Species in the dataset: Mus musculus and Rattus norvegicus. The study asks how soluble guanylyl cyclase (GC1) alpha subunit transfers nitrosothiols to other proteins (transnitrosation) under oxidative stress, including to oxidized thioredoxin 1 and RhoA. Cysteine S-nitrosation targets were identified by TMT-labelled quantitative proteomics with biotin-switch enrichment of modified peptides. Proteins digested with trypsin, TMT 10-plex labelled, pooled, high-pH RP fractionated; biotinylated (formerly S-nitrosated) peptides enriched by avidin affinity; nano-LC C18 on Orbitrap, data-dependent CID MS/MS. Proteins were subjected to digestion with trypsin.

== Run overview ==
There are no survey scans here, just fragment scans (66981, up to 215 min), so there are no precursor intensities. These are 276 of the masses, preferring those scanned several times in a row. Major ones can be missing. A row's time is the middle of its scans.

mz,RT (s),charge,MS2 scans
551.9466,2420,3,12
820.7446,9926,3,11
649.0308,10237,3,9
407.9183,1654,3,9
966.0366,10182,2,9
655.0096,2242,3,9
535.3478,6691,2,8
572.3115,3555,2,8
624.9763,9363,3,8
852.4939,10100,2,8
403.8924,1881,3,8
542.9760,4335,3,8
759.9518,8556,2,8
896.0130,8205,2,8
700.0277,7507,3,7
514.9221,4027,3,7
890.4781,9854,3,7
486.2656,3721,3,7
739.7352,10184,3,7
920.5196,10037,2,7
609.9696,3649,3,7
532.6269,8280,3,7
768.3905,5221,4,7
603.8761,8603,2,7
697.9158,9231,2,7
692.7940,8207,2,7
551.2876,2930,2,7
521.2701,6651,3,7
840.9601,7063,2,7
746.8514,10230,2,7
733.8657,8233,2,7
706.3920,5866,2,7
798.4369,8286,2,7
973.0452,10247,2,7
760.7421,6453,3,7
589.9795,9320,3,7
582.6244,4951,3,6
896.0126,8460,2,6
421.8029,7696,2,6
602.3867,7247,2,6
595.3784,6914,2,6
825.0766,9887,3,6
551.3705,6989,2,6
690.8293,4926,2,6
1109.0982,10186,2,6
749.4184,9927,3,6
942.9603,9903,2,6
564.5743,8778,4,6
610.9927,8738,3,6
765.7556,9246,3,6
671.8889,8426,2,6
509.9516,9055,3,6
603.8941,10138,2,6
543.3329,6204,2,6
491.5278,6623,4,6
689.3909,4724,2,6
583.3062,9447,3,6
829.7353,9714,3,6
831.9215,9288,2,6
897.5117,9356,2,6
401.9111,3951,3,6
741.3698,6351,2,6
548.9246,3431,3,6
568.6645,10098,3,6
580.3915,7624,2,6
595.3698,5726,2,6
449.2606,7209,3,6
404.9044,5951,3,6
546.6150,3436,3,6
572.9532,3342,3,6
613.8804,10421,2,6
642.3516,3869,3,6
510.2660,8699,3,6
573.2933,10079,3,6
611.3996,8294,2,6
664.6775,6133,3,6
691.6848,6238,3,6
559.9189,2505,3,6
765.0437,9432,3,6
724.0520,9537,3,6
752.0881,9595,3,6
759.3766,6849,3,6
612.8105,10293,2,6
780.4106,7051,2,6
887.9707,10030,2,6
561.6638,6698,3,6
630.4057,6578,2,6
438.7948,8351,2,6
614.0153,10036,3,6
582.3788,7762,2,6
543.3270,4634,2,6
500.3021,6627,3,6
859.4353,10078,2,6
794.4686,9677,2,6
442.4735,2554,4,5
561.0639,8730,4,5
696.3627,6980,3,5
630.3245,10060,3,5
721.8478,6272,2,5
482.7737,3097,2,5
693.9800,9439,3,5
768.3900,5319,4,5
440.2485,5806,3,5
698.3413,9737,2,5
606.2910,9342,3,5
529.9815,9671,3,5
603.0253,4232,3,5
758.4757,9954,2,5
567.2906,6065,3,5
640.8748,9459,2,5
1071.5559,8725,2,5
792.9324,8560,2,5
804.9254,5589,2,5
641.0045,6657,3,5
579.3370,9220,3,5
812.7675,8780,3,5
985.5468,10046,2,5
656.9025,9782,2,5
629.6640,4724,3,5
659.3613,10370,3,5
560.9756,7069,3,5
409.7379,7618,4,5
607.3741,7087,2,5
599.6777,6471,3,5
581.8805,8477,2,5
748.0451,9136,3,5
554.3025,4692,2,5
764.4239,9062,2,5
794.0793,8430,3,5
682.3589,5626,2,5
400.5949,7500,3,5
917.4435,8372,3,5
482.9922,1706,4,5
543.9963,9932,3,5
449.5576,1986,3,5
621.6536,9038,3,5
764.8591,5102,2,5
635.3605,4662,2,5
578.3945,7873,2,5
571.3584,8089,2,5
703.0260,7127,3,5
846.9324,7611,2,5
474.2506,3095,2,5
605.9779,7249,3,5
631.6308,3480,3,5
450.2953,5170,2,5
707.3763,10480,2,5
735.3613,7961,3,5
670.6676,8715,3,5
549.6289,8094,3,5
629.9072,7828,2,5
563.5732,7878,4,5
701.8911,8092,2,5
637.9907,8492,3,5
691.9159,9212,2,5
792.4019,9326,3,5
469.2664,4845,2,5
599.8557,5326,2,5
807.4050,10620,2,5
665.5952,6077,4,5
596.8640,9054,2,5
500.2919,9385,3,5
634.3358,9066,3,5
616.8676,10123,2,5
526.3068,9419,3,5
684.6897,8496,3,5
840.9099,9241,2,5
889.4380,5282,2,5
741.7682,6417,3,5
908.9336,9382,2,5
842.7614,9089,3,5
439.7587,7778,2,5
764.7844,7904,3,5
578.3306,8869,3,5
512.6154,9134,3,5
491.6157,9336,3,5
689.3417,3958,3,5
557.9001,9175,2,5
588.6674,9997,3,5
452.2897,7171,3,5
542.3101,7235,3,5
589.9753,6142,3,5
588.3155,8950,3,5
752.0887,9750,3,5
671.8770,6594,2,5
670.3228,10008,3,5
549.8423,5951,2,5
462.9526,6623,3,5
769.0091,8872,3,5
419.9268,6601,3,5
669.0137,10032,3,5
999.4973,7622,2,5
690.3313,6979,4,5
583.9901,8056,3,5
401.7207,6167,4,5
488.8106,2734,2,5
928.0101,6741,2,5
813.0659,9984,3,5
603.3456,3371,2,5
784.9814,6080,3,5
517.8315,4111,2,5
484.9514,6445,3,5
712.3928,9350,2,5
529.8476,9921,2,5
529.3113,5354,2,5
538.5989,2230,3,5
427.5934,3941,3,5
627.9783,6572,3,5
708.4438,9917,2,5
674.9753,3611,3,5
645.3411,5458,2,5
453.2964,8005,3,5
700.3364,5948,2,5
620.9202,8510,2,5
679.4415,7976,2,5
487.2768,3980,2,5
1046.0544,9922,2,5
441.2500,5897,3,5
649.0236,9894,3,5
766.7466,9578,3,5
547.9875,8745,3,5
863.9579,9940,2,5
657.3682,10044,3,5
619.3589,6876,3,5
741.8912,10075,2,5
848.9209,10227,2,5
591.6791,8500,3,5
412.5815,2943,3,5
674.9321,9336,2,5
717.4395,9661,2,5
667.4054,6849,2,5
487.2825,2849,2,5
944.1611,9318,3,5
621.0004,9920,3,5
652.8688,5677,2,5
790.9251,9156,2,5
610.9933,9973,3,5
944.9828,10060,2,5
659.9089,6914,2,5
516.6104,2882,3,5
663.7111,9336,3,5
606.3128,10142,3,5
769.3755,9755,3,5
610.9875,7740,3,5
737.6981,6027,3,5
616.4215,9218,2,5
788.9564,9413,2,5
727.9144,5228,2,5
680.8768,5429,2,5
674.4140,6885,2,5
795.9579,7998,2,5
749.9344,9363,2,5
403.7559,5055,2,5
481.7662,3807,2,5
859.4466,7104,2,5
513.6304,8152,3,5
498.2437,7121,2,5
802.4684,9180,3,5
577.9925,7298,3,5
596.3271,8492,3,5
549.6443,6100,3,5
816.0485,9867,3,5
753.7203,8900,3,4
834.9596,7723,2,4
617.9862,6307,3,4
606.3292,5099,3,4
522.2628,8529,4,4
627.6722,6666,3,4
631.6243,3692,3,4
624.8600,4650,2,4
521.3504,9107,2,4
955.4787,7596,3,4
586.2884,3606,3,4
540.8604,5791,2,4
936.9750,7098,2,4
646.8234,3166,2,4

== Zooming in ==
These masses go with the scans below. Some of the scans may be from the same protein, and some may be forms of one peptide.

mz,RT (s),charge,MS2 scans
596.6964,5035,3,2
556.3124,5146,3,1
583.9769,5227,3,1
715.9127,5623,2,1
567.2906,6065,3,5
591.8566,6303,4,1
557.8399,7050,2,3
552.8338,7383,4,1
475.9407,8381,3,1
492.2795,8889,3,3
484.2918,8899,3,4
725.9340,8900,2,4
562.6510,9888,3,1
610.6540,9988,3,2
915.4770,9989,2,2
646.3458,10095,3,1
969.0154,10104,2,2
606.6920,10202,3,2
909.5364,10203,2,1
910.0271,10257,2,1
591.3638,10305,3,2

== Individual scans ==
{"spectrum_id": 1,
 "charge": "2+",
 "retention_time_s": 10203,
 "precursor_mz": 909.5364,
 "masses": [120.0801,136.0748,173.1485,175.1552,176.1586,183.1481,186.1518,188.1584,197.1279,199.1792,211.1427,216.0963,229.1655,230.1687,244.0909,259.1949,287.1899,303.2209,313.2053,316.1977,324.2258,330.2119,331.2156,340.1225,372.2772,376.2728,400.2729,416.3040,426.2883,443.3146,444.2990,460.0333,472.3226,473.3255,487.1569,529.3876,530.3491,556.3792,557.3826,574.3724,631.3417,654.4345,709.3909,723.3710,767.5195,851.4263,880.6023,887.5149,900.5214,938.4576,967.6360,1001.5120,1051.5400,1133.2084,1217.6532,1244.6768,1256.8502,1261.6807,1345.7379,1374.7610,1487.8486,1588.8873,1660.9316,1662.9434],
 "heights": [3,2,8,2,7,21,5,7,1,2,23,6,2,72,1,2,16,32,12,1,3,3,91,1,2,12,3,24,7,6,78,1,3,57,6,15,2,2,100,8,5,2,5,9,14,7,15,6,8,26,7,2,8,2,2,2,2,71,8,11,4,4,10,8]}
Candidate sequences: {"(+229.16)-TIIPLISQC(+45.99)TPK(+229.16)": 0.90}
What each peak is: int IP-CO at 183.1481, int IP at 211.1427, int SQ at 216.0963, tag ion at 230.1687, a_1 at 303.2209, int IIP at 324.2258, b_1 at 331.2156, y_1 at 376.2728, a_2 at 416.3040, b_2-H2O at 426.2883, b_2 at 444.2990, y_2 at 473.3255, a_3 at 529.3876, b_3 at 557.3826, y_3 at 574.3724, y_9 2+ at 631.3417, b_4 at 654.4345, y_4 at 723.3710, b_5 at 767.5195, y_5 at 851.4263, b_6 at 880.6023, precursor-H2O 2+ at 900.5214, y_6 at 938.4576, b_7 at 967.6360, y_7 at 1051.5400, b_9 at 1244.6768, y_9 at 1261.6807, b_10 at 1345.7379, y_10 at 1374.7610, y_11 at 1487.8486

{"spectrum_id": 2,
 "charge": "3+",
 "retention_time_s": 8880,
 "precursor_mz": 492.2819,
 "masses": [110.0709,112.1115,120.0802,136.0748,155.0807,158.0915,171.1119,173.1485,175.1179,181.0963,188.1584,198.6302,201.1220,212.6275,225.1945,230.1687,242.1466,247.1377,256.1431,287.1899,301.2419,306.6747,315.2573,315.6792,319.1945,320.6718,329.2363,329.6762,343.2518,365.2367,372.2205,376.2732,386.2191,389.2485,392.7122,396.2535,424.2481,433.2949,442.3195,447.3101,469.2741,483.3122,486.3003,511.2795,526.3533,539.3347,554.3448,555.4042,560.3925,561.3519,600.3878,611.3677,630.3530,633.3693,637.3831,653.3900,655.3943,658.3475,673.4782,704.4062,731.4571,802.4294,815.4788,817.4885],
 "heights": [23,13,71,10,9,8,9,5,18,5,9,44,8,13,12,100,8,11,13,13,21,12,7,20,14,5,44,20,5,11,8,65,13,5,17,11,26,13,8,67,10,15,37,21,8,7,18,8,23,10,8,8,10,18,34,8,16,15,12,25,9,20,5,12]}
Candidate sequences: {"(+229.16)-GHSFLAFPTLR": 0.99}
What each peak is: imm H at 110.0709, imm F at 120.0802, y_1-NH3 at 158.0915, y_1 at 175.1179, b_2 2+ at 212.6275, tag ion at 230.1687, b_3-H2O 2+ at 247.1377, b_3 2+ at 256.1431, b_1 at 287.1899, b_4-H2O 2+ at 320.6718, b_4 2+ at 329.6762, y_3-NH3 at 372.2205, b_5 2+ at 386.2191, y_3 at 389.2485, a_2 at 396.2535, b_2 at 424.2481, y_4-NH3 at 469.2741, y_4 at 486.3003, b_3 at 511.2795, a_4 at 630.3530, y_5 at 633.3693, b_4 at 658.3475, y_6 at 704.4062, y_7 at 817.4885

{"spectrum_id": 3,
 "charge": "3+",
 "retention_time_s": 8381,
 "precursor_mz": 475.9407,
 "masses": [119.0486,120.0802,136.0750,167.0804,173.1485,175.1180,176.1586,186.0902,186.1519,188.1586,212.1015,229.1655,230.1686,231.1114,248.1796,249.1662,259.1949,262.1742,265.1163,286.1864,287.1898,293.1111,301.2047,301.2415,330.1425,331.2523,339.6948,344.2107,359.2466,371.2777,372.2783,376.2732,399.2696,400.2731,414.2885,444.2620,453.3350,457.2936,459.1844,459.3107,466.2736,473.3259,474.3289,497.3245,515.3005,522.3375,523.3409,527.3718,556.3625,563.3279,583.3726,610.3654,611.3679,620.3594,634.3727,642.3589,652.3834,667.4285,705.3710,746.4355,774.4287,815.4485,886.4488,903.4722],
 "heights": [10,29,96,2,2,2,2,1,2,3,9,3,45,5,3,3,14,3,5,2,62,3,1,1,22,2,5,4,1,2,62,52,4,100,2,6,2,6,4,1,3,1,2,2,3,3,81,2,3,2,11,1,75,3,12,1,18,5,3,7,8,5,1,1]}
Candidate sequences: {"(+229.16)-GIPNYEFK(+229.16)": 0.99}
What each peak is: imm F at 120.0802, imm Y at 136.0750, int PN at 212.1015, tag ion at 230.1686, a_1 at 259.1949, y_2 2+ at 262.1742, int YE-CO at 265.1163, b_1 at 287.1898, int YE at 293.1111, y_1-NH3 at 359.2466, a_2 at 372.2783, y_1 at 376.2732, b_2 at 400.2731, b_3 at 497.3245, y_2 at 523.3409, a_4 at 583.3726, b_4 at 611.3679, y_3-H2O at 634.3727, y_3 at 652.3834, a_5 at 746.4355, b_5 at 774.4287, y_4 at 815.4485, b_6-NH3 at 886.4488, b_6 at 903.4722

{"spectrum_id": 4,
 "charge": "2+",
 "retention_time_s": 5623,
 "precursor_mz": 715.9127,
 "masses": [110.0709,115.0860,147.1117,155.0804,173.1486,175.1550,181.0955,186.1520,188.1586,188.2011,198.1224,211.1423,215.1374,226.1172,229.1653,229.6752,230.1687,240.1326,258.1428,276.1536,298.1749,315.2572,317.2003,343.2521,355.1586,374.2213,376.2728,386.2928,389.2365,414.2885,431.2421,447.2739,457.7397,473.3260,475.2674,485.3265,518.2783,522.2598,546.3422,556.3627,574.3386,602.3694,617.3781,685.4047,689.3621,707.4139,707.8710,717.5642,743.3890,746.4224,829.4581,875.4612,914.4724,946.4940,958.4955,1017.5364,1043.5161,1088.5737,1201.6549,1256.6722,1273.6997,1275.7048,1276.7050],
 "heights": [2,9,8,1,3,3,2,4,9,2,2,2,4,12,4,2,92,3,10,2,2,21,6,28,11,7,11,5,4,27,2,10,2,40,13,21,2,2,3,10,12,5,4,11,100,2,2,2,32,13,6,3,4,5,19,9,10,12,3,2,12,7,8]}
Candidate sequences: {"(+229.16)-LAAAEGSEPK(+229.16)": 0.99}
What each peak is: tag ion at 230.1687, a_1 at 315.2572, b_1 at 343.2521, y_1 at 376.2728, a_2 at 386.2928, b_2 at 414.2885, y_2 at 473.3260, b_3 at 485.3265, b_4 at 556.3627, y_3 at 602.3694, b_5 at 685.4047, y_5 at 746.4224, b_7 at 829.4581, y_6 at 875.4612, y_7 at 946.4940, b_8 at 958.4955, y_8 at 1017.5364, y_9 at 1088.5737

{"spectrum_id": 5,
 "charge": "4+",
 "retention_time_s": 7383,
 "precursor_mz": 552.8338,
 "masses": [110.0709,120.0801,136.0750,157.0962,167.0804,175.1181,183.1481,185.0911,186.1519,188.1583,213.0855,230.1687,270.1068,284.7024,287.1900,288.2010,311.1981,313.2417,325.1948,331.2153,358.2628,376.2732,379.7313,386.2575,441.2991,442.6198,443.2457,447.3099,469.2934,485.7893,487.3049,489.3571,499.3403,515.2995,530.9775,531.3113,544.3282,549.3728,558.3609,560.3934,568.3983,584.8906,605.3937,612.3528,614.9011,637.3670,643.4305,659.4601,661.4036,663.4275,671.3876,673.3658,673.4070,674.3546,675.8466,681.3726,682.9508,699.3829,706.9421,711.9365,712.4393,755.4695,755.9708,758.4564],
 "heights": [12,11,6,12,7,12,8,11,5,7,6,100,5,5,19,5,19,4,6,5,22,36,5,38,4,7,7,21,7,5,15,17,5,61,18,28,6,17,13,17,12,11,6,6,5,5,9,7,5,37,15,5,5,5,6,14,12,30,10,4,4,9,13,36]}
Candidate sequences: {"(+229.16)-GVEPSPSPIK(+229.16)PGDIK(+229.16)": 0.99}
What each peak is: int PS-CO at 157.0962, int PS-H2O at 167.0804, int PS at 185.0911, tag ion at 230.1687, int PGD at 270.1068, b_1 at 287.1900, a_2 at 358.2628, y_1 at 376.2732, y_5 2+ at 379.7313, b_2 at 386.2575, y_8 3+ at 442.6198, a_3 at 487.3049, y_2 at 489.3571, b_3 at 515.2995, y_6 2+ at 558.3609, int PIK(+229.16) at 568.3983, b_4 at 612.3528, y_7 2+ at 614.9011, y_4 at 661.4036, y_8 2+ at 663.4275, a_5 at 671.3876, b_5-H2O at 681.3726, b_5 at 699.3829, y_9 2+ at 706.9421, y_10 2+ at 755.4695, y_10 2+ M+1 at 755.9708, y_5 at 758.4564

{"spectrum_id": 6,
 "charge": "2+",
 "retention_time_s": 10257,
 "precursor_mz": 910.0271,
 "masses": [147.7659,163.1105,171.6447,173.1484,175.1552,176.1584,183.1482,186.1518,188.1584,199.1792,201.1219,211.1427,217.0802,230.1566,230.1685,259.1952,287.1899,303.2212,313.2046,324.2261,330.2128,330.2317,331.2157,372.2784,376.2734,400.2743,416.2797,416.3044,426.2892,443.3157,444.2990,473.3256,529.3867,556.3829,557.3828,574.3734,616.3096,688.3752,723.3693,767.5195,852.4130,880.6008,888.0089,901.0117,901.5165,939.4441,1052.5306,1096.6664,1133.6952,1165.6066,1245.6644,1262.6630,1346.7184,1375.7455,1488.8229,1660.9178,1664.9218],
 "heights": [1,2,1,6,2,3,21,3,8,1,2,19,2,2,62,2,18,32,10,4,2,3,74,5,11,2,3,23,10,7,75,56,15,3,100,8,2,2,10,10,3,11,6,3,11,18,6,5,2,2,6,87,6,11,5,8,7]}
Compared with scan 1, the neutral mass is about 0.98 Da heavier. Shared peaks include that scan's b_2, b_3, b_5, b_6, y_1, y_2, y_3 and y_4. Moved by the same mass: that scan's b_9 to 1245.6644, b_10 to 1346.7184, y_5 to 852.4130, y_6 to 939.4441, y_7 to 1052.5306.
Candidate sequences: {"(+229.16)-TIIPLISQ(+0.98)C(+45.99)TPK(+229.16)": 0.99}
What each peak is: int IP-CO at 183.1482, int IS at 201.1219, int IP at 211.1427, int SQ(+0.98) at 217.0802, tag ion at 230.1685, a_1 at 303.2212, int IIP at 324.2261, b_1 at 331.2157, y_1 at 376.2734, a_2 at 416.3044, b_2-H2O at 426.2892, b_2 at 444.2990, y_2 at 473.3256, a_3 at 529.3867, b_3 at 557.3828, y_3 at 574.3734, y_10 2+ at 688.3752, y_4 at 723.3693, b_5 at 767.5195, y_5 at 852.4130, b_6 at 880.6008, precursor-H2O 2+ at 901.0117, precursor-NH3 2+ at 901.5165, y_6 at 939.4441, y_7 at 1052.5306, b_8 at 1096.6664, y_8 at 1165.6066, b_9 at 1245.6644, y_9 at 1262.6630, b_10 at 1346.7184, y_10 at 1375.7455, y_11 at 1488.8229

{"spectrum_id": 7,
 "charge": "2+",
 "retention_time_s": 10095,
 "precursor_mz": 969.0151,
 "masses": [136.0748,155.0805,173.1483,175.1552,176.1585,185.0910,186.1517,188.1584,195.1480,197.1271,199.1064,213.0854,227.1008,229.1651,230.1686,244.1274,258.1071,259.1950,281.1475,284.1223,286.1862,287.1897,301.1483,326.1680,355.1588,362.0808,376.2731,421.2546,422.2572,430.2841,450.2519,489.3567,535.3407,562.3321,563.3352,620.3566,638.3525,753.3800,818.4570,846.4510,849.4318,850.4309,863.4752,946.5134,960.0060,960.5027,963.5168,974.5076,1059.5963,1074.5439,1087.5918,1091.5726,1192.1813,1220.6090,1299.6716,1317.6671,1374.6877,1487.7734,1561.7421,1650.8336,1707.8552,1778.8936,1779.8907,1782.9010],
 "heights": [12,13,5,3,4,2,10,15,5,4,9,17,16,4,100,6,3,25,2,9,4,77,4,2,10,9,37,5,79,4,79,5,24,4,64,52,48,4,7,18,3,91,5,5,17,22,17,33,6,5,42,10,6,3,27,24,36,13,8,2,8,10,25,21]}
Candidate sequences: {"(+229.16)-GYLGPEQLPDC(+45.99)LK(+229.16)": 0.99}
What each peak is: imm Y at 136.0748, int GP at 155.0805, int PD-CO at 185.0910, int PE-CO at 199.1064, int PD at 213.0854, int PE at 227.1008, tag ion at 230.1686, int EQ at 258.1071, a_1 at 259.1950, int GPE at 284.1223, b_1 at 287.1897, int LPD at 326.1680, int PEQ at 355.1588, int PDC(+45.99) at 362.0808, y_1 at 376.2731, a_2 at 422.2572, b_2 at 450.2519, y_2 at 489.3567, a_3 at 535.3407, b_3 at 563.3352, b_4 at 620.3566, y_3 at 638.3525, y_4 at 753.3800, a_6 at 818.4570, b_6 at 846.4510, y_5 at 850.4309, a_7 at 946.5134, precursor-H2O 2+ at 960.0060, precursor-NH3 2+ at 960.5027, y_6 at 963.5168, b_7 at 974.5076, a_8 at 1059.5963, y_7-NH3 at 1074.5439, b_8 at 1087.5918, y_7 at 1091.5726, y_8 at 1220.6090, b_10 at 1299.6716, y_9 at 1317.6671, y_10 at 1374.6877, y_11 at 1487.7734, b_12 at 1561.7421, y_12 at 1650.8336

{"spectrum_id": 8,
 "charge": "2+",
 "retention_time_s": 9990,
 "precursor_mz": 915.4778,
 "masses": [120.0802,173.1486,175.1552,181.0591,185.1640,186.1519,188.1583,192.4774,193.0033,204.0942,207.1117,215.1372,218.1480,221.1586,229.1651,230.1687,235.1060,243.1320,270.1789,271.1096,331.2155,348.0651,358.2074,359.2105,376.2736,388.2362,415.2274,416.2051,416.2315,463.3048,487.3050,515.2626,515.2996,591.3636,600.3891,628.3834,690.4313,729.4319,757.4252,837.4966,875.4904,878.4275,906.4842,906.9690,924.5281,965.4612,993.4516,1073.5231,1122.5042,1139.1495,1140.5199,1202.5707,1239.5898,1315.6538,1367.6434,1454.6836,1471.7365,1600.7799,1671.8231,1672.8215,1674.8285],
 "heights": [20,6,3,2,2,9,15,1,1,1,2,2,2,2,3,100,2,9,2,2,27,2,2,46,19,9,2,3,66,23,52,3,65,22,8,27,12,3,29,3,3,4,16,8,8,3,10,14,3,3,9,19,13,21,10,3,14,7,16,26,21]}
Candidate sequences: {"(+229.16)-EGVIEC(+45.99)SFVQSK(+229.16)": 0.99}
What each peak is: imm F at 120.0802, int SF-CO at 207.1117, int IE-CO at 215.1372, tag ion at 230.1687, int SF at 235.1060, int IE at 243.1320, int GVI at 270.1789, a_1 at 331.2155, b_1 at 359.2105, y_1 at 376.2736, a_2 at 388.2362, b_2 at 416.2315, y_2 at 463.3048, a_3 at 487.3050, b_3 at 515.2996, y_3 at 591.3636, a_4 at 600.3891, b_4 at 628.3834, y_4 at 690.4313, a_5 at 729.4319, b_5 at 757.4252, y_5 at 837.4966, precursor-NH3 2+ at 906.9690, y_6 at 924.5281, a_7 at 965.4612, b_7 at 993.4516, y_7 at 1073.5231, b_8-H2O at 1122.5042, b_8 at 1140.5199, y_8 at 1202.5707, b_9 at 1239.5898, y_9 at 1315.6538, b_10 at 1367.6434, b_11 at 1454.6836, y_11 at 1471.7365

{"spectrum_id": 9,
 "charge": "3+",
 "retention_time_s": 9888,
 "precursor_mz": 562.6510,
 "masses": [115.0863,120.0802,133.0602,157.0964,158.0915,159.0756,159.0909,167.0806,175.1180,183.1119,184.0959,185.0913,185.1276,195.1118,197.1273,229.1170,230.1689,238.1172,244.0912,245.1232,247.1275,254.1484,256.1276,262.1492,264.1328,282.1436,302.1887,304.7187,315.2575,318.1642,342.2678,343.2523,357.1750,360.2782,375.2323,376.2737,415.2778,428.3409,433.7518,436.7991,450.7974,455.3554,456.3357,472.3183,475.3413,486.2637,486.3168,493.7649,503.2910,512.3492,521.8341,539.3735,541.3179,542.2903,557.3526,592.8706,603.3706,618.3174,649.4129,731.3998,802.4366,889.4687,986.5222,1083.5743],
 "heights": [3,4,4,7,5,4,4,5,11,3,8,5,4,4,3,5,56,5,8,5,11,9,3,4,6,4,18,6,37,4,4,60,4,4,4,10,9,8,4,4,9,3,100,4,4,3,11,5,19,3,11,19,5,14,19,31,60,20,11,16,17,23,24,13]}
Candidate sequences: {"(+229.16)-IIM(+15.99)PPSALDQLSR": 0.99}
What each peak is: int PS-CO at 157.0964, y_1-NH3 at 158.0915, int SA at 159.0756, int PS-H2O at 167.0806, y_1 at 175.1180, int PS at 185.0913, int AL at 185.1276, int PP at 195.1118, int LD at 229.1170, tag ion at 230.1689, int PSA-H2O at 238.1172, int DQ at 244.0912, y_2-NH3 at 245.1232, int PSA at 256.1276, y_2 at 262.1492, int PPS-H2O at 264.1328, int PPS at 282.1436, a_1 at 315.2575, b_1 at 343.2523, int LDQ at 357.1750, y_3 at 375.2323, a_2 at 428.3409, b_2 at 456.3357, y_4-NH3 at 486.2637, y_9 2+ at 493.7649, y_4 at 503.2910, b_3-CH4SO at 539.3735, precursor-CH4SO 3+ at 541.3179, y_10 2+ at 542.2903, b_3 at 603.3706, y_5 at 618.3174, y_6 at 731.3998, y_7 at 802.4366, y_8 at 889.4687, y_9 at 986.5222, y_10 at 1083.5743

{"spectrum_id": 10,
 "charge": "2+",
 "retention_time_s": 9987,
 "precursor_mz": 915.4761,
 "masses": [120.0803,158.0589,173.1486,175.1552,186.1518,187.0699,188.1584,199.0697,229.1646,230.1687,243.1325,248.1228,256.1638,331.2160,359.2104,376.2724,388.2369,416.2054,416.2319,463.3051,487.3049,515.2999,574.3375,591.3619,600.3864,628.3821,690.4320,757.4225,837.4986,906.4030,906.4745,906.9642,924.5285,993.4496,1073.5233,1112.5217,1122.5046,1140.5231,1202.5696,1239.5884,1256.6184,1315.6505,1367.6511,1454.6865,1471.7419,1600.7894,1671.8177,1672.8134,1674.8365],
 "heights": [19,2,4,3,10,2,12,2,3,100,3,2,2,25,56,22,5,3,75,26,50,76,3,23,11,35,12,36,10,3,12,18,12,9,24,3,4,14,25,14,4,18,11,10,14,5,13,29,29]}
The same precursor as scan 8 and at about the same time. The peaks in common include scan 8's y_3, y_4, y_5, y_6, y_7, y_8, y_9 and y_11.
Candidate sequences: {"(+229.16)-EGVIEC(+45.99)SFVQSK(+229.16)": 0.99}
What each peak is: imm F at 120.0803, tag ion at 230.1687, int IE at 243.1325, a_1 at 331.2160, b_1 at 359.2104, y_1 at 376.2724, a_2 at 388.2369, b_2 at 416.2319, y_2 at 463.3051, a_3 at 487.3049, b_3 at 515.2999, y_3-NH3 at 574.3375, y_3 at 591.3619, a_4 at 600.3864, b_4 at 628.3821, y_4 at 690.4320, b_5 at 757.4225, y_5 at 837.4986, precursor-H2O 2+ at 906.4745, precursor-NH3 2+ at 906.9642, y_6 at 924.5285, b_7 at 993.4496, y_7 at 1073.5233, a_8 at 1112.5217, b_8-H2O at 1122.5046, b_8 at 1140.5231, y_8 at 1202.5696, b_9 at 1239.5884, y_9 at 1315.6505, b_10 at 1367.6511, b_11 at 1454.6865, y_11 at 1471.7419

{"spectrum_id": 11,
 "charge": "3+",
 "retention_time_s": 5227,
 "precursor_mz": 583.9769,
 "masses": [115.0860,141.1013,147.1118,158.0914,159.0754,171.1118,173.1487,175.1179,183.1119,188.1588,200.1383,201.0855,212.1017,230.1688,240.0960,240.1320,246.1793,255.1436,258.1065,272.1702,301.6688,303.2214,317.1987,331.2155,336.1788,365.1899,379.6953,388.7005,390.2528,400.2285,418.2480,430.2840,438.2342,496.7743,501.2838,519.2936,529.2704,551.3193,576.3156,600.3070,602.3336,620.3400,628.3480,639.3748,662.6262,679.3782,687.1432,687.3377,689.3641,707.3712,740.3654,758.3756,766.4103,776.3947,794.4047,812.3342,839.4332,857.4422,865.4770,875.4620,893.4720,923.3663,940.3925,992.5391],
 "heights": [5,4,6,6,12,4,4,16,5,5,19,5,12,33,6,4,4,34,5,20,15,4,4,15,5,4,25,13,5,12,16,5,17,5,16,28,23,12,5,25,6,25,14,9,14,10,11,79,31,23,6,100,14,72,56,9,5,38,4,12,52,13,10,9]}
Candidate sequences: {"(+229.16)-TSTTSSVVASAEQPR": 0.99}
What each peak is: y_1-NH3 at 158.0914, int AS at 159.0754, int VA at 171.1118, y_1 at 175.1179, int AE at 201.0855, tag ion at 230.1688, int EQ-H2O at 240.0960, y_2-NH3 at 255.1436, int EQ at 258.1065, y_2 at 272.1702, a_1 at 303.2214, b_1 at 331.2155, y_7 2+ at 379.6953, a_2 at 390.2528, y_3 at 400.2285, b_2 at 418.2480, b_3-H2O at 501.2838, b_3 at 519.2936, y_4 at 529.2704, y_5 at 600.3070, b_4-H2O at 602.3336, b_4 at 620.3400, a_5 at 679.3782, y_6 at 687.3377, b_5-H2O at 689.3641, b_5 at 707.3712, y_7-H2O at 740.3654, y_7 at 758.3756, a_6 at 766.4103, b_6-H2O at 776.3947, b_6 at 794.4047, y_8-H2O at 839.4332, y_8 at 857.4422, a_7 at 865.4770, b_7-H2O at 875.4620, b_7 at 893.4720, b_8 at 992.5391

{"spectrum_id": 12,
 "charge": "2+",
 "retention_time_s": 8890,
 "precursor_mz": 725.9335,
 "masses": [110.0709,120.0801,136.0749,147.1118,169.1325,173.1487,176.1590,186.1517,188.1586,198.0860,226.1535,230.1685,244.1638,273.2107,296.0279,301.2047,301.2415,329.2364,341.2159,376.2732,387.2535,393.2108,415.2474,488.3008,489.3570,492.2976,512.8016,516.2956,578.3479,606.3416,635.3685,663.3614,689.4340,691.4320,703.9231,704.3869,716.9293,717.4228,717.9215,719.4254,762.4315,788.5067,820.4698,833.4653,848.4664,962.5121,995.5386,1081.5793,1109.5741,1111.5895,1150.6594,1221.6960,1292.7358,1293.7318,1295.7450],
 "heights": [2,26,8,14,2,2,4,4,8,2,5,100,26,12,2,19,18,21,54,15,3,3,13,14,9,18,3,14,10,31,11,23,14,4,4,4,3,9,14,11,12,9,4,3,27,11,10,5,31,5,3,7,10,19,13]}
Candidate sequences: {"(+229.16)-ANTFVAELK(+229.16)": 0.99}
What each peak is: imm F at 120.0801, tag ion at 230.1685, a_1 at 273.2107, b_1 at 301.2047, y_1 at 376.2732, a_2 at 387.2535, b_2 at 415.2474, a_3 at 488.3008, y_2 at 489.3570, b_3 at 516.2956, a_4 at 635.3685, b_4 at 663.3614, y_4 at 689.4340, precursor-H2O 2+ at 716.9293, precursor-NH3 2+ at 717.4228, precursor-NH3 2+ M+1 at 717.9215, b_5 at 762.4315, y_5 at 788.5067, b_6 at 833.4653, b_7 at 962.5121, y_8 at 1150.6594

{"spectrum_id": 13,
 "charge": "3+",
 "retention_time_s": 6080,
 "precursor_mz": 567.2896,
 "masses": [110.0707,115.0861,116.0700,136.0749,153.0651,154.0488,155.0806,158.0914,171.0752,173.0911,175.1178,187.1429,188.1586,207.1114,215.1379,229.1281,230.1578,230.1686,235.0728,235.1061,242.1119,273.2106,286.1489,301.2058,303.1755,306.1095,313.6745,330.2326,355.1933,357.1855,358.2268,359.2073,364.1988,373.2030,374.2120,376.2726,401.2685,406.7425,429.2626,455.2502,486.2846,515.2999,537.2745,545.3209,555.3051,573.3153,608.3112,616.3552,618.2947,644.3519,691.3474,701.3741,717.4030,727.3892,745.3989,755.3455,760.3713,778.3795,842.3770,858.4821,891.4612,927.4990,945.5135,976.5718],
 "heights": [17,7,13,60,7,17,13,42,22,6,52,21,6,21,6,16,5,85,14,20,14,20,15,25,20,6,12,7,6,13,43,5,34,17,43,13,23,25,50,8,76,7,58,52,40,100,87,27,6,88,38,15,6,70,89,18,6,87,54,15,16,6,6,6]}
Candidate sequences: {"(+229.16)-AGAGSATLSM(+15.99)AYAGAR": 0.99}
What each peak is: imm Y at 136.0749, int AT-H2O at 155.0806, y_1-NH3 at 158.0914, int AT at 173.0911, y_1 at 175.1178, int TL-CO at 187.1429, int AY-CO at 207.1114, int TL at 215.1379, y_2-NH3 at 229.1281, tag ion at 230.1686, int SM(+15.99) at 235.0728, int AY at 235.1061, a_1 at 273.2106, y_3-NH3 at 286.1489, b_1 at 301.2058, y_3 at 303.1755, int SM(+15.99)A at 306.1095, a_2 at 330.2326, y_4-NH3 at 357.1855, b_2 at 358.2268, int SATL at 373.2030, y_4 at 374.2120, a_3 at 401.2685, b_3 at 429.2626, b_4 at 486.2846, y_5 at 537.2745, a_5 at 545.3209, b_5-H2O at 555.3051, b_5 at 573.3153, y_6 at 608.3112, a_6 at 616.3552, b_6 at 644.3519, y_7-CH4SO at 691.3474, a_7 at 717.4030, b_7-H2O at 727.3892, b_7 at 745.3989, y_7 at 755.3455, y_8-CH4SO at 778.3795, y_8 at 842.3770, b_8 at 858.4821, y_9-CH4SO at 891.4612, b_9-H2O at 927.4990, b_9 at 945.5135

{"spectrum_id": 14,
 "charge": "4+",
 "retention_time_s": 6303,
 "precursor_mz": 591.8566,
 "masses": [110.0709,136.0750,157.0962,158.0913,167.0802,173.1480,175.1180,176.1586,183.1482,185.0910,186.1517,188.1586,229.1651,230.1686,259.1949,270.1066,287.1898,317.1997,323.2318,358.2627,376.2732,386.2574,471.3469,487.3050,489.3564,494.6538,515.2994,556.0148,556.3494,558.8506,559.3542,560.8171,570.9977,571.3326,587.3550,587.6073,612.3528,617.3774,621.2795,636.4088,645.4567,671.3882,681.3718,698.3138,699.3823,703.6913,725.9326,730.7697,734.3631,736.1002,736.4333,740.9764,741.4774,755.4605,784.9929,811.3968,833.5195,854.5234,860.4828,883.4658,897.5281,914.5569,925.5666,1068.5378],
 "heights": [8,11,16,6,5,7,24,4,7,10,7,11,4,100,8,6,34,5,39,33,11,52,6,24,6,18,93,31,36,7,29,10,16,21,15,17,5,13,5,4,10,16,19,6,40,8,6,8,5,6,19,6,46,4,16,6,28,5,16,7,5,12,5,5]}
Compared with scan 5, this peptide measures about 156.09 Da heavier. The peaks in common include scan 5's b_1, b_2, b_3, b_4 and b_5. Shifted by that mass, divided by the ion's charge: scan 5's y_2 to 645.4567 (y_3 here), y_5 to 914.5569 (y_6 here), y_6 2+ to 636.4088 (y_7 2+ here), y_8 2+ to 741.4774 (y_9 2+ here), y_8 3+ to 494.6538 (y_9 3+ here).
Candidate sequences: {"(+229.16)-GVEPSPSPIK(+229.16)PGDIK(+229.16)R": 0.99}
What each peak is: int PS-CO at 157.0962, y_1-NH3 at 158.0913, int PS-H2O at 167.0802, y_1 at 175.1180, int PS at 185.0910, tag ion at 230.1686, a_1 at 259.1949, int PGD at 270.1066, b_1 at 287.1898, y_3 2+ at 323.2318, a_2 at 358.2627, b_2 at 386.2574, int IK(+229.16) at 471.3469, a_3 at 487.3050, y_9 3+ at 494.6538, b_3 at 515.2994, y_11 3+ at 556.0148, y_11 3+ M+1 at 556.3494, precursor-H2O 4+ at 587.3550, precursor-H2O 4+ M+1 at 587.6073, b_4 at 612.3528, y_13 3+ at 617.3774, y_7 2+ at 636.4088, y_3 at 645.4567, a_5 at 671.3882, b_5-H2O at 681.3718, b_5 at 699.3823, b_10 2+ at 725.9326, b_15 3+ at 730.7697, y_9 2+ at 741.4774, y_10 2+ at 784.9929, y_11 2+ at 833.5195, b_13 2+ at 860.4828, b_7 at 883.4658, y_6-NH3 at 897.5281, y_6 at 914.5569, y_13 2+ at 925.5666

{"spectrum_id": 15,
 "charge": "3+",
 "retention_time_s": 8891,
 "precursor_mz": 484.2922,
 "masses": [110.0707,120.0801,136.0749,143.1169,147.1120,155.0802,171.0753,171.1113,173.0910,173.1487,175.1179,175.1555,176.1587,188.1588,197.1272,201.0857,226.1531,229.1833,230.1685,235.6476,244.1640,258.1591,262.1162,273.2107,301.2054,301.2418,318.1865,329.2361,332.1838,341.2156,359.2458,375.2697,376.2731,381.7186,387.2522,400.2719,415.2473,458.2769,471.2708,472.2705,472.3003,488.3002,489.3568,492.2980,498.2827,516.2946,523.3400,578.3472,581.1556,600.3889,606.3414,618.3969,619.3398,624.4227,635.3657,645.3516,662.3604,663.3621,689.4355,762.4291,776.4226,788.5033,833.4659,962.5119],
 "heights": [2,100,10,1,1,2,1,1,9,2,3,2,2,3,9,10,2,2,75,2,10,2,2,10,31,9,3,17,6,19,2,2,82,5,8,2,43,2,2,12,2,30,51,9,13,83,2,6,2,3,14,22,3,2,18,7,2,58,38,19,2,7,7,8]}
The same neutral mass as scan 12, in a different charge state and at about the same time. The peaks in common include that scan's b_4, b_5, b_6, b_7, y_1, y_2, y_4 and y_5.
Candidate sequences: {"(+229.16)-ANTFVAELK(+229.16)": 0.99}
What each peak is: imm F at 120.0801, int VA-CO at 143.1169, int VA at 171.1113, int AE-CO at 173.0910, int AE at 201.0857, tag ion at 230.1685, a_1 at 273.2107, b_1 at 301.2054, y_1-NH3 at 359.2458, y_1 at 376.2731, a_2 at 387.2522, b_2 at 415.2473, a_3 at 488.3002, y_2 at 489.3568, b_3-H2O at 498.2827, b_3 at 516.2946, y_3-H2O at 600.3889, y_3 at 618.3969, a_4 at 635.3657, b_4-H2O at 645.3516, b_4 at 663.3621, y_4 at 689.4355, b_5 at 762.4291, y_5 at 788.5033, b_6 at 833.4659, b_7 at 962.5119

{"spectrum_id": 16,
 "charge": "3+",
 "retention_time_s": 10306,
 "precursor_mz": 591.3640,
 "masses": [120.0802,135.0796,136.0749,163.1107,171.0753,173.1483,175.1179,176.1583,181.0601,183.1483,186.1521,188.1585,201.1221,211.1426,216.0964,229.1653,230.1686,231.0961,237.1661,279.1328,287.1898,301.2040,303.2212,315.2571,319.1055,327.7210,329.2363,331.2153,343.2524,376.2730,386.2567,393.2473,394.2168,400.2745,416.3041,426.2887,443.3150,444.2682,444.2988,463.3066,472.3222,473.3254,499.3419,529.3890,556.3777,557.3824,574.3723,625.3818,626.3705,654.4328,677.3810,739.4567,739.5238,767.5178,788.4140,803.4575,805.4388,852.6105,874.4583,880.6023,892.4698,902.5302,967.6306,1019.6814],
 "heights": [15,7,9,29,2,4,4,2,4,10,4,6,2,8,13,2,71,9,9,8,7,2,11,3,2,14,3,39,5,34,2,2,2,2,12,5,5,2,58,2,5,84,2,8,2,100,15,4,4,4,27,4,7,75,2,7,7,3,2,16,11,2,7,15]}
Against scan 1, this peptide measures about 45.99 Da lighter. The peaks in common include scan 1's b_3, b_4, b_5, b_6, b_7, y_1, y_2 and y_3. Shifted by that mass: that scan's y_4 to 677.3810, y_5 to 805.4388, y_6 to 892.4698.
Candidate sequences: {"(+229.16)-TIIPLISQCTPK(+229.16)": 0.90}
What each peak is: int IP-CO at 183.1483, int IS at 201.1221, int IP at 211.1426, int SQ at 216.0964, tag ion at 230.1686, y_2 2+ at 237.1661, a_1 at 303.2212, int SQC at 319.1055, b_1 at 331.2153, y_1 at 376.2730, y_5-H2O 2+ at 394.2168, a_2 at 416.3041, b_2-H2O at 426.2887, b_2 at 444.2988, y_2 at 473.3254, a_3 at 529.3890, b_3 at 557.3824, y_3 at 574.3723, b_4 at 654.4328, y_4 at 677.3810, a_5 at 739.5238, b_5 at 767.5178, y_5-NH3 at 788.4140, y_5 at 805.4388, a_6 at 852.6105, y_6-H2O at 874.4583, b_6 at 880.6023, y_6 at 892.4698, b_7 at 967.6306

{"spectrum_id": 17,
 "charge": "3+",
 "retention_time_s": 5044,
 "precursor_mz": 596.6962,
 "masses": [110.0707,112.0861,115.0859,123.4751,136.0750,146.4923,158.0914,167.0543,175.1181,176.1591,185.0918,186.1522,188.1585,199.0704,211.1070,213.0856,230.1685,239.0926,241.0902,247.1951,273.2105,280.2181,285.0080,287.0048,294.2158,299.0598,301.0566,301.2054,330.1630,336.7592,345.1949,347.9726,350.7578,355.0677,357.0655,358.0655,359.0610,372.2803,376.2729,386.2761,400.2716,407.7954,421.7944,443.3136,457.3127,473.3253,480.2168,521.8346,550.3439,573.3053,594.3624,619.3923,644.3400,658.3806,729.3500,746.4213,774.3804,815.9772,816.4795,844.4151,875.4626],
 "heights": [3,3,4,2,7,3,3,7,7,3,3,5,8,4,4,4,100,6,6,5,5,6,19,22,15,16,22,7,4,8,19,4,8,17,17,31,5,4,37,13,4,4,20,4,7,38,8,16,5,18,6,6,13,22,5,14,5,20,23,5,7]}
Relative to scan 4, this peptide measures about 357.26 Da heavier. The peaks in common include scan 4's y_1, y_2, y_5 and y_6.
Candidate sequences: {"(+229.16)-K(+229.16)LAAAEGSEPK(+229.16)": 0.99}
What each peak is: tag ion at 230.1685, b_1 2+ at 294.2158, b_2 2+ at 350.7578, y_1 at 376.2729, b_3 2+ at 386.2761, b_4 2+ at 421.7944, b_5 2+ at 457.3127, y_2 at 473.3253, b_6 2+ at 521.8346, b_7 2+ at 550.3439, b_9 2+ at 658.3806, y_5 at 746.4213, y_6 at 875.4626

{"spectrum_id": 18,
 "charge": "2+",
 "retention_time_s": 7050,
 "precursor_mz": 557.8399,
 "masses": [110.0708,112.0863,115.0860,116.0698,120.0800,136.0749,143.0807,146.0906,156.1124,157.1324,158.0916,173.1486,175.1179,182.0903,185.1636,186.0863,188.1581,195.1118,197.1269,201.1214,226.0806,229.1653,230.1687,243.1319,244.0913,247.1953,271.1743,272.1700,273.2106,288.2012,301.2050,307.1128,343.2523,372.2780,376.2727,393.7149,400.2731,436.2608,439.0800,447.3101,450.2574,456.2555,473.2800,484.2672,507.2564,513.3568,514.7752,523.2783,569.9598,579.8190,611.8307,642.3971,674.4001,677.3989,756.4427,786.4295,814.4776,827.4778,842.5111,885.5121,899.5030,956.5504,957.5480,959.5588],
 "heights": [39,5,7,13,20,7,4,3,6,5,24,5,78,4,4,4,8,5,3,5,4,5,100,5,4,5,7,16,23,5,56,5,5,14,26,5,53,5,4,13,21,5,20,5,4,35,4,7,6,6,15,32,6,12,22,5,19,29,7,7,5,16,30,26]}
Candidate sequences: {"(+229.16)-AVLENALR": 0.99}
What each peak is: imm R-NH3 at 112.0863, y_1-NH3 at 158.0916, y_1 at 175.1179, int NA at 186.0863, int EN-H2O at 226.0806, tag ion at 230.1687, int LE at 243.1319, int EN at 244.0913, y_2-NH3 at 271.1743, a_1 at 273.2106, y_2 at 288.2012, b_1 at 301.2050, a_2 at 372.2780, b_2 at 400.2731, y_4-NH3 at 456.2555, y_4 at 473.2800, b_3 at 513.3568, b_4 at 642.3971, b_5 at 756.4427, y_7 at 814.4776, b_6 at 827.4778

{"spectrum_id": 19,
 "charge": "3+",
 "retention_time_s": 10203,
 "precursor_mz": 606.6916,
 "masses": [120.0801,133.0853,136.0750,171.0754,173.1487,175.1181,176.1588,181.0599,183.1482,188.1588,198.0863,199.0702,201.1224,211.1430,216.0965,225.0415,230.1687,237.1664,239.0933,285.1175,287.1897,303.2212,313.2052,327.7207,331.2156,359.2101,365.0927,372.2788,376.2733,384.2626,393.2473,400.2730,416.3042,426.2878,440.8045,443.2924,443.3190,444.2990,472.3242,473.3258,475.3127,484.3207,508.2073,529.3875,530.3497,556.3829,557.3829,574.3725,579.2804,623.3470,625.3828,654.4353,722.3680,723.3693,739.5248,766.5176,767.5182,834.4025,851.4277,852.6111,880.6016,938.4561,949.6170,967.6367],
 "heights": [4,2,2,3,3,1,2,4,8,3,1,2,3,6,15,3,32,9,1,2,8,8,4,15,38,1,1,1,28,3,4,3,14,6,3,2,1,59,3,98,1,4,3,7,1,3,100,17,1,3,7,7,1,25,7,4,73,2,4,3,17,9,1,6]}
Same neutral mass as scan 1, in a different charge state and at about the same time. The peaks in common include scan 1's b_6, b_7, y_1, y_2, y_3, y_4, y_5 and y_6.
Candidate sequences: {"(+229.16)-TIIPLISQC(+45.99)TPK(+229.16)": 0.99}
What each peak is: int IP-CO at 183.1482, int SQ-H2O at 198.0863, int IS at 201.1224, int IP at 211.1430, int SQ at 216.0965, tag ion at 230.1687, y_2 2+ at 237.1664, a_1 at 303.2212, b_1 at 331.2156, int SQC(+45.99) at 365.0927, y_1 at 376.2733, a_2 at 416.3042, b_2-H2O at 426.2878, b_2 at 444.2990, y_2 at 473.3258, a_3 at 529.3875, b_3 at 557.3829, y_3 at 574.3725, b_4 at 654.4353, y_4 at 723.3693, a_5 at 739.5248, b_5 at 767.5182, y_5-NH3 at 834.4025, y_5 at 851.4277, a_6 at 852.6111, b_6 at 880.6016, y_6 at 938.4561, b_7-H2O at 949.6170, b_7 at 967.6367

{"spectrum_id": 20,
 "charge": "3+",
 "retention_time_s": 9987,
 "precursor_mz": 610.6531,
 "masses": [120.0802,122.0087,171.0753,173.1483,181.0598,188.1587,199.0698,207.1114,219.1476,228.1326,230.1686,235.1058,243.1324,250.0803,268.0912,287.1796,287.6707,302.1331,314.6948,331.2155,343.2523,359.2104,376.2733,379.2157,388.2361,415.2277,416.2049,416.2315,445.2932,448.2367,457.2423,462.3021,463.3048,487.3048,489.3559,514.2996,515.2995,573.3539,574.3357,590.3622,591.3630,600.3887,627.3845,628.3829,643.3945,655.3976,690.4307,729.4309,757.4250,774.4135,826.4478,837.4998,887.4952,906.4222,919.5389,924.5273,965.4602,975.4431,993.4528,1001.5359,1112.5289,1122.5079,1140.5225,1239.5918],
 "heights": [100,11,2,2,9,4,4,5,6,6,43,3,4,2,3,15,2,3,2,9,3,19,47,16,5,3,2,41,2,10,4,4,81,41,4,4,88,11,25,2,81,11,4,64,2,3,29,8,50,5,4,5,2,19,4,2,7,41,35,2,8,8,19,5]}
Same neutral mass as scan 10, in a different charge state and at about the same time. Shared peaks include that scan's b_8, b_9, y_1, y_2, y_3, y_4, y_5 and y_6.
Candidate sequences: {"(+229.16)-EGVIEC(+45.99)SFVQSK(+229.16)": 0.99}
What each peak is: imm F at 120.0802, int SF-CO at 207.1114, int VQ at 228.1326, tag ion at 230.1686, int SF at 235.1058, int IE at 243.1324, y_3-H2O 2+ at 287.1796, y_3-NH3 2+ at 287.6707, a_1 at 331.2155, b_1 at 359.2104, y_1 at 376.2733, a_2 at 388.2361, b_2 at 416.2315, y_2-H2O at 445.2932, y_2 at 463.3048, a_3 at 487.3048, b_3 at 515.2995, y_3-H2O at 573.3539, y_3-NH3 at 574.3357, y_3 at 591.3630, a_4 at 600.3887, b_4 at 628.3829, y_4 at 690.4307, a_5 at 729.4309, b_5 at 757.4250, y_5 at 837.4998, b_6 at 906.4222, y_6 at 924.5273, a_7 at 965.4602, b_7-H2O at 975.4431, b_7 at 993.4528, a_8 at 1112.5289, b_8-H2O at 1122.5079, b_8 at 1140.5225, b_9 at 1239.5918

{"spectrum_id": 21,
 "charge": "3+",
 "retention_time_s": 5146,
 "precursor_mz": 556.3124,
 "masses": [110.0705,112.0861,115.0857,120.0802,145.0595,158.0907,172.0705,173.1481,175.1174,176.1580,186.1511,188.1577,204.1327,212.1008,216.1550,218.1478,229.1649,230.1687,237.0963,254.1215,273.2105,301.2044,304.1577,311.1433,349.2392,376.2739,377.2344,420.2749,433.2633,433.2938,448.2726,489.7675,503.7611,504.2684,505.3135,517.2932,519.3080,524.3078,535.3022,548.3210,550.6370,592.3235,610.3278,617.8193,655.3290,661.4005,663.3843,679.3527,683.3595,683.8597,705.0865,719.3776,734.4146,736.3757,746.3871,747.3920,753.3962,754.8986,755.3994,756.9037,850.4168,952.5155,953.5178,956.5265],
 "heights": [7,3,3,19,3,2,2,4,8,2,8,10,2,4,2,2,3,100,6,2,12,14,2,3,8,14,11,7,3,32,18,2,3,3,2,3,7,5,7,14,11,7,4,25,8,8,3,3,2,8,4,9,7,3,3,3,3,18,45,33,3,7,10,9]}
Candidate sequences: {"(+229.16)-AFSGSGNRLDGK(+229.16)": 0.99}
What each peak is: imm R-NH3 at 112.0861, imm F at 120.0802, tag ion at 230.1687, a_1 at 273.2105, b_1 at 301.2044, y_1 at 376.2739, a_2 at 420.2749, y_2 at 433.2938, b_2 at 448.2726, b_8 2+ at 503.7611, b_3-H2O at 517.2932, b_3 at 535.3022, y_3 at 548.3210, precursor-NH3 3+ at 550.6370, b_4 at 592.3235, y_10 2+ at 610.3278, b_10 2+ at 617.8193, y_4 at 661.4005, b_5 at 679.3527, y_11 2+ at 683.8597, b_6 at 736.3757, b_7 at 850.4168

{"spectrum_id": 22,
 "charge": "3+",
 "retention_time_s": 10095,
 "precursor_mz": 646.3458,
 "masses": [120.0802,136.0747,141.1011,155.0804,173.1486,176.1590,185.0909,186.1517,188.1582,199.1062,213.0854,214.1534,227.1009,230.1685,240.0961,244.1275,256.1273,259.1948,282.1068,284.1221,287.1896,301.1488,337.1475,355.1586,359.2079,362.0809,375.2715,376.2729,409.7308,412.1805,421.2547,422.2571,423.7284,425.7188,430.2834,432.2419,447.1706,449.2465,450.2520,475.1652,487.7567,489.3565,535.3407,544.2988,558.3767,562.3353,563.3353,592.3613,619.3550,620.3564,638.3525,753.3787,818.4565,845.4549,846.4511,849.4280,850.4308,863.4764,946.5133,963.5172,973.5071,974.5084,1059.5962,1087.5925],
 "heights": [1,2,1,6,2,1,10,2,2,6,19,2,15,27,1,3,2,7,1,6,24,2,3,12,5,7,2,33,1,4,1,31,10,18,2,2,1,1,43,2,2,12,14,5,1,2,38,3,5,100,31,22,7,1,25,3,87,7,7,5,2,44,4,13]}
Same neutral mass as scan 7, in a different charge state and at about the same time. Recurring here: that scan's b_7, b_8, y_1, y_2, y_3, y_4, y_5 and y_6.
Candidate sequences: {"(+229.16)-GYLGPEQLPDC(+45.99)LK(+229.16)": 0.99}
What each peak is: imm Y at 136.0747, int GP at 155.0804, int PD-CO at 185.0909, int PE-CO at 199.1062, int PD at 213.0854, int PE at 227.1009, tag ion at 230.1685, a_1 at 259.1948, int GPE at 284.1221, b_1 at 287.1896, int PEQ-H2O at 337.1475, int PEQ at 355.1586, int PDC(+45.99) at 362.0809, y_1 at 376.2729, int GPEQ at 412.1805, a_2 at 422.2571, y_5 2+ at 425.7188, b_2-H2O at 432.2419, b_2 at 450.2520, int LPDC(+45.99) at 475.1652, y_2 at 489.3565, a_3 at 535.3407, b_3 at 563.3353, a_4 at 592.3613, b_4 at 620.3564, y_3 at 638.3525, y_4 at 753.3787, a_6 at 818.4565, b_6 at 846.4511, y_5 at 850.4308, a_7 at 946.5133, y_6 at 963.5172, b_7 at 974.5084, a_8 at 1059.5962, b_8 at 1087.5925

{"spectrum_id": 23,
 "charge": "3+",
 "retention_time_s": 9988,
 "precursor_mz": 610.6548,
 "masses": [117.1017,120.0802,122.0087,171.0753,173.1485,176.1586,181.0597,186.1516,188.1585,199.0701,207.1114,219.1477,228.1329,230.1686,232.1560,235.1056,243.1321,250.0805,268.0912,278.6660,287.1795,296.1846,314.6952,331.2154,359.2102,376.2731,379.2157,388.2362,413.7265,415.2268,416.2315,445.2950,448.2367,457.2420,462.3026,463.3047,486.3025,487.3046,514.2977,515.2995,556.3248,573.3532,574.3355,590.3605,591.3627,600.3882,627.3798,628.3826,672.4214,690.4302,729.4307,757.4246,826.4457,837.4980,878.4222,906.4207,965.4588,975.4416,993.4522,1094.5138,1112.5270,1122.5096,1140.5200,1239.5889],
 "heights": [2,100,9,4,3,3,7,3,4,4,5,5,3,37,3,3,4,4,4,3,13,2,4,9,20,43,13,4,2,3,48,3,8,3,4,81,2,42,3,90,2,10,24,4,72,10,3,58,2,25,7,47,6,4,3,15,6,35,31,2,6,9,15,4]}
Same neutral mass as scan 8, at another charge and at about the same time. The peaks in common include scan 8's b_7, b_8, b_9, y_1, y_2, y_3, y_4 and y_5.
Candidate sequences: {"(+229.16)-EGVIEC(+45.99)SFVQSK(+229.16)": 0.99}
What each peak is: imm F at 120.0802, int SF-CO at 207.1114, int VQ at 228.1329, tag ion at 230.1686, y_2 2+ at 232.1560, int SF at 235.1056, int IE at 243.1321, y_3-H2O 2+ at 287.1795, y_3 2+ at 296.1846, a_1 at 331.2154, b_1 at 359.2102, y_1 at 376.2731, a_2 at 388.2362, b_2 at 416.2315, y_2-H2O at 445.2950, y_2 at 463.3047, a_3 at 487.3046, b_3 at 515.2995, y_3-H2O at 573.3532, y_3-NH3 at 574.3355, y_3 at 591.3627, a_4 at 600.3882, b_4 at 628.3826, y_4-H2O at 672.4214, y_4 at 690.4302, a_5 at 729.4307, b_5 at 757.4246, y_5 at 837.4980, a_6 at 878.4222, b_6 at 906.4207, a_7 at 965.4588, b_7-H2O at 975.4416, b_7 at 993.4522, a_8 at 1112.5270, b_8-H2O at 1122.5096, b_8 at 1140.5200, b_9 at 1239.5889

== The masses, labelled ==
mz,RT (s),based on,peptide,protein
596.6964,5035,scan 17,(+229.16)-K(+229.16)LAAAEGSEPK(+229.16),Ppp1r2
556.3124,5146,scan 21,(+229.16)-AFSGSGNRLDGK(+229.16),Ufd1
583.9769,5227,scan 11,(+229.16)-TSTTSSVVASAEQPR,Ppp1r2
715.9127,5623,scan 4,(+229.16)-LAAAEGSEPK(+229.16),Ppp1r2
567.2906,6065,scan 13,(+229.16)-AGAGSATLSM(+15.99)AYAGAR,Mdh2
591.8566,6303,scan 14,(+229.16)-GVEPSPSPIK(+229.16)PGDIK(+229.16)R,Ufd1
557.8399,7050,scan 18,(+229.16)-AVLENALR,Ufd1
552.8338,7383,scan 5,(+229.16)-GVEPSPSPIK(+229.16)PGDIK(+229.16),Ufd1
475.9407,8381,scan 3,(+229.16)-GIPNYEFK(+229.16),Ufd1
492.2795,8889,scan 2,(+229.16)-GHSFLAFPTLR,Agrn
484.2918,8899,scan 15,(+229.16)-ANTFVAELK(+229.16),Mdh2
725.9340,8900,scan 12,(+229.16)-ANTFVAELK(+229.16),Mdh2
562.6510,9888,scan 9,(+229.16)-IIM(+15.99)PPSALDQLSR,Ufd1
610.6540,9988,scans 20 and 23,(+229.16)-EGVIEC(+45.99)SFVQSK(+229.16),Mdh2
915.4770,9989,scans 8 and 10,(+229.16)-EGVIEC(+45.99)SFVQSK(+229.16),Mdh2
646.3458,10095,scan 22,(+229.16)-GYLGPEQLPDC(+45.99)LK(+229.16),Mdh2
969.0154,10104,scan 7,(+229.16)-GYLGPEQLPDC(+45.99)LK(+229.16),Mdh2
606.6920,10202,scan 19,(+229.16)-TIIPLISQC(+45.99)TPK(+229.16),Mdh2
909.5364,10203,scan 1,(+229.16)-TIIPLISQC(+45.99)TPK(+229.16),Mdh2
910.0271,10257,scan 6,(+229.16)-TIIPLISQ(+0.98)C(+45.99)TPK(+229.16),Mdh2
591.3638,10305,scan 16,(+229.16)-TIIPLISQCTPK(+229.16),Mdh2

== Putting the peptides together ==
- Scans 1, 6, 7, 8, 10, 12, 13, 15, 16, 19, 20, 22 and 23: 5 peptides of Malate dehydrogenase, mitochondrial (Mdh2, P04636, Rattus norvegicus). These scans cover residues 79-91, 177-185, 204-215, 242-257 and 270-281 of its 338 residues.
- Scans 3, 5, 9, 14, 18 and 21: 6 peptides of Ubiquitin recognition factor in ER-associated degradation protein 1 (Ufd1, Q9ES53, Rattus norvegicus). These scans cover residues 46-58, 140-147, 227-238 and 241-264 of its 307 residues.
- Scans 4, 11 and 17: 3 peptides of Protein phosphatase inhibitor 2 (Ppp1r2, P50411, Rattus norvegicus). These scans cover residues 19-33 and 103-113 of its 205 residues.